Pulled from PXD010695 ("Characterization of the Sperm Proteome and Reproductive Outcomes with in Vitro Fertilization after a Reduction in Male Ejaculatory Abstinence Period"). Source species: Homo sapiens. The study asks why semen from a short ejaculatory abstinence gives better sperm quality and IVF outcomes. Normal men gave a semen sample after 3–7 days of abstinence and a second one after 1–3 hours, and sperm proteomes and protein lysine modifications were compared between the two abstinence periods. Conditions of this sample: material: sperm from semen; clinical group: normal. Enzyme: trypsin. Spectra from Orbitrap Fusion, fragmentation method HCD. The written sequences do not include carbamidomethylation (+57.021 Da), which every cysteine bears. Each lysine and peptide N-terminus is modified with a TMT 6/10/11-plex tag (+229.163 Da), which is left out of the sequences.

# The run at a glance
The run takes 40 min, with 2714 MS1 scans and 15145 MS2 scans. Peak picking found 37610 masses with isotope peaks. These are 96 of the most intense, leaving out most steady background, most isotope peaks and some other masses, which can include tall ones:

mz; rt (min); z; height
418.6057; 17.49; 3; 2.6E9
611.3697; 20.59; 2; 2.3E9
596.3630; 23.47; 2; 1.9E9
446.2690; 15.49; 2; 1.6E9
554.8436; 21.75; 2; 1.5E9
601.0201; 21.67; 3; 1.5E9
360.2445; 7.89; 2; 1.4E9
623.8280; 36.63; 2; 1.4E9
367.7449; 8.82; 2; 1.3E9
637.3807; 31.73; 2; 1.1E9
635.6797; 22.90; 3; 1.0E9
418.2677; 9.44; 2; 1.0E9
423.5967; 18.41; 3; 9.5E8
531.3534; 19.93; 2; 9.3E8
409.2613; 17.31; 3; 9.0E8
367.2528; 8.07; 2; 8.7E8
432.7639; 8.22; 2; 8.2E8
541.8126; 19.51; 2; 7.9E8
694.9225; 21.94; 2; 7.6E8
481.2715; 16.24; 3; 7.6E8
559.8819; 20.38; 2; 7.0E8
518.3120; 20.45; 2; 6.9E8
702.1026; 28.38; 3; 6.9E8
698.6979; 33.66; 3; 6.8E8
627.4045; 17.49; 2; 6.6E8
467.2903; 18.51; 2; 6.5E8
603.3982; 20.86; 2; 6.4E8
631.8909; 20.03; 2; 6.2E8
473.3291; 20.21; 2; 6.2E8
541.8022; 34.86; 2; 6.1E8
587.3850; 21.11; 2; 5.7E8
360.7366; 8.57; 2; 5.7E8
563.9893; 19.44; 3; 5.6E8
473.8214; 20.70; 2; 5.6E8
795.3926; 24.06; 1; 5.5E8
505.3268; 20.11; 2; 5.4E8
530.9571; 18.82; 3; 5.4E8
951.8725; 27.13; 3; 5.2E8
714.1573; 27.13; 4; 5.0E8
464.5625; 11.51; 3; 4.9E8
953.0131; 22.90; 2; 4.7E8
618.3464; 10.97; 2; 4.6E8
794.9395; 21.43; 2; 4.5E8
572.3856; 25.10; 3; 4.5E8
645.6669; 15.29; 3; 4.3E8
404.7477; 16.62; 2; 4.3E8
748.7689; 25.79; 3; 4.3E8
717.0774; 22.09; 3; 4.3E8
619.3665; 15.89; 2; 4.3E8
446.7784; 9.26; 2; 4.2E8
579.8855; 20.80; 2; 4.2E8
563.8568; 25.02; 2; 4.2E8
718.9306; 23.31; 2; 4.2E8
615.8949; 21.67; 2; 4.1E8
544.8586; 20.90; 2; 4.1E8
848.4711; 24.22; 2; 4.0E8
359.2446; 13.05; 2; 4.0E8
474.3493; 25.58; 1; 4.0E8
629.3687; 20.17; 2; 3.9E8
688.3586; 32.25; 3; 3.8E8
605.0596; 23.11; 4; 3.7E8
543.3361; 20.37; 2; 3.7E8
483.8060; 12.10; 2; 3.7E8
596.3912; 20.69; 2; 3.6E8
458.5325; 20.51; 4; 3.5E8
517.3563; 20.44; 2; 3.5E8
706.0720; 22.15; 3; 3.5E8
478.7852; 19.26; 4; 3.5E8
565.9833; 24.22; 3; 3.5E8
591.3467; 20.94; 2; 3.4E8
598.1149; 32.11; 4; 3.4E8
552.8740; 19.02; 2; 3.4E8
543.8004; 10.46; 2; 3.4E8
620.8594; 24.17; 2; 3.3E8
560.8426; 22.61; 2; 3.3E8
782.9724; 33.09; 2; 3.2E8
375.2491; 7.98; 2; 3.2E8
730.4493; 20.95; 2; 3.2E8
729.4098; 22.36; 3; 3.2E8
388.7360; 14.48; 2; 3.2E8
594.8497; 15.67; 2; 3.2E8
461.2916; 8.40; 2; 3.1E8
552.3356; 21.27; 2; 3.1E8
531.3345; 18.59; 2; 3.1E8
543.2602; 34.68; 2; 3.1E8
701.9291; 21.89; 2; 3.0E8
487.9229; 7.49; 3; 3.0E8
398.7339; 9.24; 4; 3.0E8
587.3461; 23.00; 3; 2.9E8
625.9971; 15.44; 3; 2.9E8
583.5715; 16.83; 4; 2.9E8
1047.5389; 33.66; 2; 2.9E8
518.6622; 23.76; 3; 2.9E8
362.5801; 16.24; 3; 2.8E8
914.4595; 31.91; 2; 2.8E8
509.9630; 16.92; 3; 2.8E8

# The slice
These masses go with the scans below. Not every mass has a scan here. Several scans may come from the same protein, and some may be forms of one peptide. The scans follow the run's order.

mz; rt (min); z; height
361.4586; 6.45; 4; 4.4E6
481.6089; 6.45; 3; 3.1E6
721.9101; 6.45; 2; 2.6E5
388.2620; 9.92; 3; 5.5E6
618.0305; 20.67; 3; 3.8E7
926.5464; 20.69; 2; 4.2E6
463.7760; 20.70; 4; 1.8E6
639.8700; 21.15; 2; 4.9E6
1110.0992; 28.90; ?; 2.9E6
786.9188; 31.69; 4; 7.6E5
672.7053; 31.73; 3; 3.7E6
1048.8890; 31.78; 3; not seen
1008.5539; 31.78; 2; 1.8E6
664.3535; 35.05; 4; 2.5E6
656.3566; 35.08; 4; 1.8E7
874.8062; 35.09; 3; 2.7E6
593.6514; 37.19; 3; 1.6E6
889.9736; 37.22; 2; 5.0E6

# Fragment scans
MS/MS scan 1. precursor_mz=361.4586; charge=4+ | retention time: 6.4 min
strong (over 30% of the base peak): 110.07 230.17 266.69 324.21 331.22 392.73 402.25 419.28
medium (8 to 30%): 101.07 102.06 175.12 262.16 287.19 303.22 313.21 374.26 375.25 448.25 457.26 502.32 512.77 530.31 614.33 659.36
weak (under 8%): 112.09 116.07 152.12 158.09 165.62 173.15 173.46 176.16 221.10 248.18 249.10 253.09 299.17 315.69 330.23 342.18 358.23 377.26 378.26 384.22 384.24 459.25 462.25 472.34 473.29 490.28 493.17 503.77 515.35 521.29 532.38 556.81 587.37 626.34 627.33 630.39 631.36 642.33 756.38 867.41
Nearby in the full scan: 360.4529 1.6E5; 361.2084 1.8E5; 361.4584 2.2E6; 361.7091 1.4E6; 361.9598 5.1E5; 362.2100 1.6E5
Hits:
1. TAQEHDKR	confident
What each peak is:
* 266.69 = y2 2+
* 331.22 = b1
* 402.25 = b2
* 230.17 = whole tag
* 110.07 = imm(H)
* 392.73 = y4 2+
* 324.21 = y3 2+
* 530.31 = b3
* 303.22 = a1
* 175.12 = y1
* 374.26 = a2
* 457.26 = y5 2+
* 512.77 = y6-NH3 2+
* 102.06 = imm(E)
* 262.16 = y4 3+
* 659.36 = b4
* 101.07 = imm(Q)
* 448.25 = y5-H2O 2+
* 502.32 = a3
* 631.36 = a4
* 642.33 = b4-NH3
* 253.09 = internal HD
* 532.38 = y2
* 521.29 = y6 2+
* 473.29 = internal DK
* 384.24 = b2-H2O
* 556.81 = y7 2+
* 158.09 = y1-NH3
* 384.22 = y4-NH3 2+
* 626.34 = b7-NH3 2+
* 112.09 = imm(R-NH3)
* 315.69 = y3-NH3 2+
* 515.35 = y2-NH3

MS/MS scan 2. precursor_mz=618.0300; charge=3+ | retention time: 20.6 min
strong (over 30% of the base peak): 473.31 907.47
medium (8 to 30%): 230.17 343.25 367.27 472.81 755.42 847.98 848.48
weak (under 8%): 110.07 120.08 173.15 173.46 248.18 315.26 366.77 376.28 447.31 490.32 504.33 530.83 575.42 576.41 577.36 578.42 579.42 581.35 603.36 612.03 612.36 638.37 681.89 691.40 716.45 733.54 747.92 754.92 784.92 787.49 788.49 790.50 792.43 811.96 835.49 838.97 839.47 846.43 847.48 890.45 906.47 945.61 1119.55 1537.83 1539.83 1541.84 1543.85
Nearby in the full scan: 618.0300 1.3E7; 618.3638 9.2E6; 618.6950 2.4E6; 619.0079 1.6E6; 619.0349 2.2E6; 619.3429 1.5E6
Hits:
1. IFSNTDPDKK	confident
What each peak is:
* 473.31 = y4 2+
* 907.47 = b6
* 367.27 = y2 2+
* 230.17 = whole tag
* 343.25 = b1
* 755.42 = y9 2+
* 315.26 = a1
* 376.28 = y1
* 490.32 = b2
* 1119.55 = b8
* 945.61 = y4
* 612.36 = prec-NH3 3+
* 681.89 = y8 2+
* 691.40 = b4
* 577.36 = b3
* 612.03 = prec-H2O 3+
* 733.54 = y2
* 890.45 = b6-NH3
* 638.37 = y7 2+
* 581.35 = y6 2+
* 530.83 = y5 2+
* 120.08 = imm(F)

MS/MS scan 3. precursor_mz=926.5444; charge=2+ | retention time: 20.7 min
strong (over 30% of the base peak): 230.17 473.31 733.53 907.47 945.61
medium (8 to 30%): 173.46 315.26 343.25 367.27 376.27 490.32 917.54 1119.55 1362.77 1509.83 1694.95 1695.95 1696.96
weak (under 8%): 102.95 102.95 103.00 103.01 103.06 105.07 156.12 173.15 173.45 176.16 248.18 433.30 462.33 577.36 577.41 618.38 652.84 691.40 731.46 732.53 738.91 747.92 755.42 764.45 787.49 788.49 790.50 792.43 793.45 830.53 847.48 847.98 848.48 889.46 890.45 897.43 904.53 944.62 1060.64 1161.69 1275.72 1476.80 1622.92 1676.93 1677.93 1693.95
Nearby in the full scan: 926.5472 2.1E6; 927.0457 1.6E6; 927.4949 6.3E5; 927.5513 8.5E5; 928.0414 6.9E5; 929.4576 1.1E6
The same neutral mass as scan 2, at another charge and at about the same time. The peaks in common include scan 2's b3, b4, b6, b8, y1, y2, y4 and y9 2+.
Hits:
1. IFSNTDPDKK	confident
What each peak is:
* 945.61 = y4
* 907.47 = b6
* 733.53 = y2
* 230.17 = whole tag
* 343.25 = b1
* 1119.55 = b8
* 1509.83 = y9
* 315.26 = a1
* 917.54 = prec-H2O 2+
* 490.32 = b2
* 1362.77 = y8
* 376.27 = y1
* 1060.64 = y5
* 755.42 = y9 2+
* 577.36 = b3
* 691.40 = b4
* 1275.72 = y7
* 1161.69 = y6
* 1476.80 = b9
* 890.45 = b6-NH3
* 738.91 = b9 2+
* 889.46 = b6-H2O
* 462.33 = a2

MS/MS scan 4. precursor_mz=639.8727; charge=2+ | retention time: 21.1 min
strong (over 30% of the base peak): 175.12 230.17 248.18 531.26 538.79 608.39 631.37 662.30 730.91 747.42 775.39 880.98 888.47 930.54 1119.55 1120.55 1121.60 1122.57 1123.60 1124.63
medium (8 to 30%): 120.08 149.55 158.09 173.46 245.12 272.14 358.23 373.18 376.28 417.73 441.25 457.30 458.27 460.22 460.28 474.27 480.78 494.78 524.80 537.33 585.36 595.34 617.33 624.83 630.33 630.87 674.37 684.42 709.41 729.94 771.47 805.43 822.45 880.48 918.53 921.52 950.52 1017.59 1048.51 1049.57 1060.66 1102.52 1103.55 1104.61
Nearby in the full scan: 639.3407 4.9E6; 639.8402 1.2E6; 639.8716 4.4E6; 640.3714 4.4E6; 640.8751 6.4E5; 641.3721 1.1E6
Hits:
1. QVQVSFVSR	confident
What each peak is:
* 230.17 = whole tag
* 175.12 = y1
* 631.37 = prec-NH3 2+
* 921.52 = y8
* 918.53 = b6
* 358.23 = b1
* 630.87 = prec-H2O 2+
* 585.36 = b3
* 158.09 = y1-NH3
* 822.45 = y7
* 245.12 = y2-NH3
* 120.08 = imm(F)
* 684.42 = b4
* 1017.59 = b7
* 457.30 = b2
Looks chimeric with: GEDMLITGGR, charge 2, m/z 639.34; its peaks: b3 531.26, b4 662.30, y7 747.42, b5 775.39, b6 888.47

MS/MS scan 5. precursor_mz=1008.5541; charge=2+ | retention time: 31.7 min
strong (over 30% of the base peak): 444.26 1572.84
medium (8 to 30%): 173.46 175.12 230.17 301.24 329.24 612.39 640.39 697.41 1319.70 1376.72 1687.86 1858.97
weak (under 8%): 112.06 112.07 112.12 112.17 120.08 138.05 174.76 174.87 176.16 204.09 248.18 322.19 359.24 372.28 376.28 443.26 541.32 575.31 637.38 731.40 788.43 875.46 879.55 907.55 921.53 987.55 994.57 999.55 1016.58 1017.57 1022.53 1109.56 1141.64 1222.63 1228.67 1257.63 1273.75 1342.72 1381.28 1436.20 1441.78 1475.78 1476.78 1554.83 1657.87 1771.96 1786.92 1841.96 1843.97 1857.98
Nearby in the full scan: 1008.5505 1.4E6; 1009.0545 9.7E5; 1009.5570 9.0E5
Hits:
1. VDPVGPLSFSGGVSELAR	confident
What each peak is:
* 444.26 = b2
* 1572.84 = y16
* 230.17 = whole tag
* 1376.72 = y14
* 329.24 = b1
* 640.39 = b4
* 1319.70 = y13
* 175.12 = y1
* 301.24 = a1
* 1687.86 = y17
* 612.39 = a4
* 697.41 = b5
* 1109.56 = y11
* 359.24 = y3
* 541.32 = b3
* 1554.83 = y16-H2O
* 1022.53 = y10
* 999.55 = prec-H2O 2+
* 907.55 = b7
* 875.46 = y9
* 1476.78 = y15 M+1
* 994.57 = b8
* 1475.78 = y15
* 1141.64 = b9
* 788.43 = y8
* 1441.78 = b13
* 1657.87 = b15
* 1228.67 = b10
* 120.08 = imm(F)
* 731.40 = y7
* 1342.72 = b12
* 575.31 = y5
* 1222.63 = y12
* 879.55 = a7

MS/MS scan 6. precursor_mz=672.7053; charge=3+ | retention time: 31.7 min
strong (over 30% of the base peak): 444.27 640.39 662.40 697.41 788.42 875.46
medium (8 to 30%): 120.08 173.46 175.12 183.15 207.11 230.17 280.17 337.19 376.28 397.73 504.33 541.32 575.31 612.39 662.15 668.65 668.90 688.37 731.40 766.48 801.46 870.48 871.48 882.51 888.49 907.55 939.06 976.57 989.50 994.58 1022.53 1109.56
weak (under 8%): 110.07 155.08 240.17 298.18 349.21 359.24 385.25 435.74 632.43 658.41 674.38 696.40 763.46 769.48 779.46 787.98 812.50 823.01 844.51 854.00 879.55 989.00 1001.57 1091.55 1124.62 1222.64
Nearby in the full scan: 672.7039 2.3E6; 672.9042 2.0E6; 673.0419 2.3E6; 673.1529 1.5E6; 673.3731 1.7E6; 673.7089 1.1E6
Same neutral mass as scan 5, at another charge and at about the same time. The peaks in common include that scan's y3, y5, y7, y8, y9, y10, y11 and y12.
Hits:
1. VDPVGPLSFSGGVSELAR	confident
What each peak is:
* 697.41 = b5
* 875.46 = y9
* 640.39 = b4
* 788.42 = y8
* 444.27 = b2
* 1109.56 = y11
* 1022.53 = y10
* 120.08 = imm(F)
* 976.57 = b8-H2O
* 575.31 = y5
* 731.40 = y7
* 612.39 = a4
* 907.55 = b7
* 541.32 = b3
* 230.17 = whole tag
* 994.58 = b8
* 280.17 = internal PLS-H2O
* 175.12 = y1
* 155.08 = internal GP
* 879.55 = a7
* 674.38 = y6
* 1222.64 = y12
* 359.24 = y3
* 1091.55 = y11-H2O
* 298.18 = internal PLS

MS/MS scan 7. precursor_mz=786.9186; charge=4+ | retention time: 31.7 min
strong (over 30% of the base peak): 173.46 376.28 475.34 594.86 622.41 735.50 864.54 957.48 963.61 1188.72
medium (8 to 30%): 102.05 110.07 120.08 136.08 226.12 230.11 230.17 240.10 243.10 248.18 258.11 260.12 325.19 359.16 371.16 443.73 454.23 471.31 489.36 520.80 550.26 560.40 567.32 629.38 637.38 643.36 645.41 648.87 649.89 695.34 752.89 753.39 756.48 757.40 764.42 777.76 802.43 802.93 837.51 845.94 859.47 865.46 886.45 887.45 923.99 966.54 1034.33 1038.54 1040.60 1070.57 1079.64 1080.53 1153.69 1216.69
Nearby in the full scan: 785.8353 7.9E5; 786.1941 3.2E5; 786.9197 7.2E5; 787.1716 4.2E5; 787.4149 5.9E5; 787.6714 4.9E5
Hits:
1. QLGDNEAITQEIVGCAHLENYALK	confident
What each peak is:
* 376.28 = y1
* 957.48 = b7
* 489.36 = y2
* 1070.57 = b8
* 887.45 = b6 M+1
* 230.17 = whole tag
* 886.45 = b6
* 802.93 = y12 2+ M+1
* 966.54 = y6
* 802.43 = y12 2+
* 643.36 = b4
* 757.40 = b5
* 110.07 = imm(H)
* 837.51 = y5
* 560.40 = y3
* 1079.64 = y7
* 102.05 = imm(E)
* 359.16 = internal TQE
* 136.08 = imm(Y)
* 1216.69 = y8
* 471.31 = b2
* 752.89 = y11 2+

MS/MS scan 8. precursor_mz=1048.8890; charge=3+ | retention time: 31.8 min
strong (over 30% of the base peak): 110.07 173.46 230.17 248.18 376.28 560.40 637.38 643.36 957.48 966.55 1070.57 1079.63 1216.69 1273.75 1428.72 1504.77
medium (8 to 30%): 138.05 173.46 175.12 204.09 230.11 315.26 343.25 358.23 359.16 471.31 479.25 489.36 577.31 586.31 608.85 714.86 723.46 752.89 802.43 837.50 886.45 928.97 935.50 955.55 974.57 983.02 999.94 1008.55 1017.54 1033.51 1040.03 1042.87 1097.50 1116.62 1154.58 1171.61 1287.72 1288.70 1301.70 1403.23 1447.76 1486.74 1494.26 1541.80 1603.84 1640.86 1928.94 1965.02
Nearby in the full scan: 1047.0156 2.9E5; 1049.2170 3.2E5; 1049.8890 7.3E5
Same neutral mass as scan 7, at another charge and at about the same time. Shared peaks include scan 7's y2, y3, y5, y6, y7, y8, y11 2+ and y12 2+.
Hits:
1. QLGDNEAITQEIVGCAHLENYALK	confident
What each peak is:
* 230.17 = whole tag
* 1070.57 = b8
* 957.48 = b7
* 376.28 = y1
* 966.55 = y6
* 1079.63 = y7
* 110.07 = imm(H)
* 1428.72 = b11
* 1504.77 = y11
* 643.36 = b4
* 1216.69 = y8
* 560.40 = y3
* 837.50 = y5
* 886.45 = b6
* 608.85 = y8 2+
* 1541.80 = b12
* 723.46 = y4
* 359.16 = internal TQE
* 489.36 = y2
* 752.89 = y11 2+
* 358.23 = b1
* 1171.61 = b9
* 230.11 = internal TQ
* 1033.51 = b17 2+
* 1640.86 = b13
* 1042.87 = prec-H2O 3+
* 802.43 = y12 2+
* 1287.72 = y9
* 471.31 = b2
* 1603.84 = y12
* 1447.76 = y10
* 1154.58 = b19 2+

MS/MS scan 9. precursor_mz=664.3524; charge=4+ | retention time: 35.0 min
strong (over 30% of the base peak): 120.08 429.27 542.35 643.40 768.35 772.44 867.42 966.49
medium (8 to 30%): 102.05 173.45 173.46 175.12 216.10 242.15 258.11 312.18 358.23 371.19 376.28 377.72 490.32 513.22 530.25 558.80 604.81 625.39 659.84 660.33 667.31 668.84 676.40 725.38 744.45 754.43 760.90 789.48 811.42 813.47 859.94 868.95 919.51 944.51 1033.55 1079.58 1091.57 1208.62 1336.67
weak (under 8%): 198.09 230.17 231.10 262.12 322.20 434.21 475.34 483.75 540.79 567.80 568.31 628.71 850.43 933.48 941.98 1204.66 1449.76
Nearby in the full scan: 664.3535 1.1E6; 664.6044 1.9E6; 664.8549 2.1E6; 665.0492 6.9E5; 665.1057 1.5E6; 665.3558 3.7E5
Hits:
1. QALTEFNTAIQEIVVTHW(diox)HR	fairly confident
What each peak is:
* 772.44 = b5
* 120.08 = imm(F)
* 966.49 = y7
* 542.35 = b3
* 429.27 = b2
* 867.42 = y6
* 768.35 = y5
* 643.40 = b4
* 919.51 = b6
* 625.39 = b4-H2O
* 1079.58 = y8
* 1208.62 = y9
* 1336.67 = y10
* 725.38 = y11 2+
* 760.90 = y12 2+
* 667.31 = y4
* 660.33 = y10-NH3 2+
* 358.23 = b1
* 754.43 = b5-H2O
* 258.11 = internal QE
* 530.25 = y3
* 371.19 = internal IQE
* 668.84 = y10 2+
* 811.42 = y13 2+
* 175.12 = y1
* 744.45 = a5
* 102.05 = imm(E)
* 216.10 = internal NT
* 312.18 = y2
* 1033.55 = b7
* 513.22 = y3-NH3
* 859.94 = y14-NH3 2+
* 604.81 = y9 2+
* 242.15 = internal IQ
* 262.12 = internal FN
* 230.17 = whole tag
* 434.21 = y6 2+
* 198.09 = internal NT-H2O
* 933.48 = y15-NH3 2+
* 941.98 = y15 2+
* 1449.76 = y11
* 231.10 = internal TE
* 483.75 = y7 2+

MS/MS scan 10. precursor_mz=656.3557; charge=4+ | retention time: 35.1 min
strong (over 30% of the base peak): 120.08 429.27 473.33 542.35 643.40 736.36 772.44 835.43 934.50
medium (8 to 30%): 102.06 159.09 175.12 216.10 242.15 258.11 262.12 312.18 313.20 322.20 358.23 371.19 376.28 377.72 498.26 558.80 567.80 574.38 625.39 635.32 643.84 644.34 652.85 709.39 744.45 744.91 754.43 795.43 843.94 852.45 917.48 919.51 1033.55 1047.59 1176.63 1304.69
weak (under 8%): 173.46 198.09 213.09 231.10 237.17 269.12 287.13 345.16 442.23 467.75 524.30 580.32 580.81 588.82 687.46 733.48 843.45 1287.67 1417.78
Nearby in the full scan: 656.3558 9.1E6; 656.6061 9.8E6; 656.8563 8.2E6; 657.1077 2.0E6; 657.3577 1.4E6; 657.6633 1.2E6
Compared with scan 9, this peptide measures about 31.99 Da lighter. The peaks in common include that scan's b2, b3, b4, b5, b6, b7, y1 and y2. Moved by the same mass: scan 9's y3 to 498.26, y4 to 635.32, y5 to 736.36, y6 to 835.43, y7 to 934.50.
Hits:
1. QALTEFNTAIQEIVVTHWHR	confident
What each peak is:
* 772.44 = b5
* 120.08 = imm(F)
* 542.35 = b3
* 429.27 = b2
* 934.50 = y7
* 835.43 = y6
* 736.36 = y5
* 643.40 = b4
* 625.39 = b4-H2O
* 919.51 = b6
* 1176.63 = y9
* 635.32 = y4
* 1047.59 = y8
* 709.39 = y11 2+
* 498.26 = y3
* 644.34 = y10-NH3 2+
* 1304.69 = y10
* 744.91 = y12 2+
* 652.85 = y10 2+
* 358.23 = b1
* 175.12 = y1
* 312.18 = y2
* 102.06 = imm(E)
* 371.19 = internal IQE
* 159.09 = imm(W)
* 754.43 = b5-H2O
* 216.10 = internal NT
* 643.84 = y10-H2O 2+
* 258.11 = internal QE
* 744.45 = a5
* 1033.55 = b7
* 795.43 = y13 2+
* 852.45 = y14 2+
* 262.12 = internal FN
* 843.94 = y14-NH3 2+
* 242.15 = internal IQ
* 917.48 = y7-NH3
* 588.82 = y9 2+
* 231.10 = internal TE
* 287.13 = internal NTA
* 442.23 = internal AIQE
* 198.09 = internal NT-H2O
* 524.30 = y8 2+
* 1417.78 = y11
* 269.12 = internal NTA-H2O
* 843.45 = y14-H2O 2+
* 1287.67 = y10-NH3
* 213.09 = internal TE-H2O
* 467.75 = y7 2+

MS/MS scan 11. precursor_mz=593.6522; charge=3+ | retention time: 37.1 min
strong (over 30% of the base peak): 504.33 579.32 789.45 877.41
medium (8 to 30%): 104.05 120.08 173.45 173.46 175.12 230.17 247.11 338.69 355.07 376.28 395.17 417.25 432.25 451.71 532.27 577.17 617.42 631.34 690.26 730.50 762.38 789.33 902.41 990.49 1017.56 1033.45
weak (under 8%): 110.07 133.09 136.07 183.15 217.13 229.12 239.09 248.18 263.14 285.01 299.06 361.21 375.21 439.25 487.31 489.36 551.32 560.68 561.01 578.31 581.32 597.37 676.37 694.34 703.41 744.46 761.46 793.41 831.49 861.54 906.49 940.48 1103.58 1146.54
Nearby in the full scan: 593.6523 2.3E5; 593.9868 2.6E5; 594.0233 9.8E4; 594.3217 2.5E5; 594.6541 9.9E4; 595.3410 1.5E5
Hits:
1. MAFPLLDMVDLER	confident
What each peak is:
* 579.32 = b3
* 877.41 = y7
* 789.45 = b5
* 990.49 = y8
* 762.38 = y6
* 631.34 = y5
* 532.27 = y4
* 432.25 = b2
* 417.25 = y3
* 1017.56 = b7
* 175.12 = y1
* 104.05 = imm(M)
* 230.17 = whole tag
* 120.08 = imm(F)
* 761.46 = a5
* 551.32 = a3
* 676.37 = b4
* 439.25 = internal PLLD
* 229.12 = internal LD
* 1103.58 = y9
* 361.21 = b1

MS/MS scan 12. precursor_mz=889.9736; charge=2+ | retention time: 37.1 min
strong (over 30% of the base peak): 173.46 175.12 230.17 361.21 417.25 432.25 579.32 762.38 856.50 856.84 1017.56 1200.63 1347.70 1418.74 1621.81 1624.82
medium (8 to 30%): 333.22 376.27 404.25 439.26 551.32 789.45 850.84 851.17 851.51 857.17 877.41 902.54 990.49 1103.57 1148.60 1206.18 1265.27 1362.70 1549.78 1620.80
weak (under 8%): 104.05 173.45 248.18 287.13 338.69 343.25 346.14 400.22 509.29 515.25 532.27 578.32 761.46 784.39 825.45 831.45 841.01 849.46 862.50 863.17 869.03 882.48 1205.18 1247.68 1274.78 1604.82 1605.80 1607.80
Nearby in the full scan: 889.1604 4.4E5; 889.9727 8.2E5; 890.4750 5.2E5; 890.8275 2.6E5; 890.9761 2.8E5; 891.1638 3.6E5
The same neutral mass as scan 11, at another charge and at about the same time. Shared peaks include that scan's b7, y1, y3, y4, y6, y7, y8 and y9.
Hits:
1. MAFPLLDMVDLER	confident
What each peak is:
* 1200.63 = y10
* 579.32 = b3
* 432.25 = b2
* 762.38 = y6
* 417.25 = y3
* 230.17 = whole tag
* 1017.56 = b7
* 361.21 = b1
* 1418.74 = y12
* 175.12 = y1
* 1347.70 = y11
* 1362.70 = b10
* 789.45 = b5
* 551.32 = a3
* 333.22 = a1
* 404.25 = a2
* 877.41 = y7
* 990.49 = y8
* 1148.60 = b8
* 902.54 = b6
* 439.26 = internal PLLD
* 1103.57 = y9
* 1604.82 = b12
* 1247.68 = b9
* 287.13 = y2-NH3
* 761.46 = a5
* 532.27 = y4
* 346.14 = internal DMV
* 515.25 = y4-NH3
* 400.22 = y3-NH3
* 104.05 = imm(M)

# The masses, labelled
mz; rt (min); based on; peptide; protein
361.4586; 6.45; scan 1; TAQEHDKR; VTA1
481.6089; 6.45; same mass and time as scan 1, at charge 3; TAQEHDKR; VTA1
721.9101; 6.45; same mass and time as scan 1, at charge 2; TAQEHDKR; VTA1
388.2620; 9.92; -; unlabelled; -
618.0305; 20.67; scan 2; IFSNTDPDKK; LACTB2
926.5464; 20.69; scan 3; IFSNTDPDKK; LACTB2
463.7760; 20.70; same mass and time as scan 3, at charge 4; IFSNTDPDKK; LACTB2
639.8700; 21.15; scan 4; QVQVSFVSR; DMXL1
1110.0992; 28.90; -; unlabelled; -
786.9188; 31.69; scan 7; QLGDNEAITQEIVGCAHLENYALK; VTA1
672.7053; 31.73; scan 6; VDPVGPLSFSGGVSELAR; DMXL1
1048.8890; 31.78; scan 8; QLGDNEAITQEIVGCAHLENYALK; VTA1
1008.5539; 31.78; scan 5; VDPVGPLSFSGGVSELAR; DMXL1
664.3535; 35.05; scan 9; QALTEFNTAIQEIVVTHW(diox)HR; LACTB2
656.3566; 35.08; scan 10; QALTEFNTAIQEIVVTHWHR; LACTB2
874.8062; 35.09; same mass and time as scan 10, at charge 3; QALTEFNTAIQEIVVTHWHR; LACTB2
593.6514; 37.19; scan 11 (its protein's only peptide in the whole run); MAFPLLDMVDLER; HDHD5 (rests on one peptide)
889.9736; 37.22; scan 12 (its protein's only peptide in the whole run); MAFPLLDMVDLER; HDHD5 (rests on one peptide)

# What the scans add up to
- Scans 1, 7 and 8: 2 peptides of Vacuolar protein sorting-associated protein VTA1 homolog (VTA1, Q9NP79). These scans cover residues 23-30 and 73-96 of its 307 residues.
- Scans 2, 3, 9 and 10: 2 peptides of Endoribonuclease LACTB2 (LACTB2, Q53H82). These scans cover residues 61-80 and 274-283 of its 288 residues.
- Scans 4, 5 and 6: 2 peptides of DmX-like protein 1 (DMXL1, Q9Y485). These scans cover residues 521-529 and 710-727 of its 3027 residues.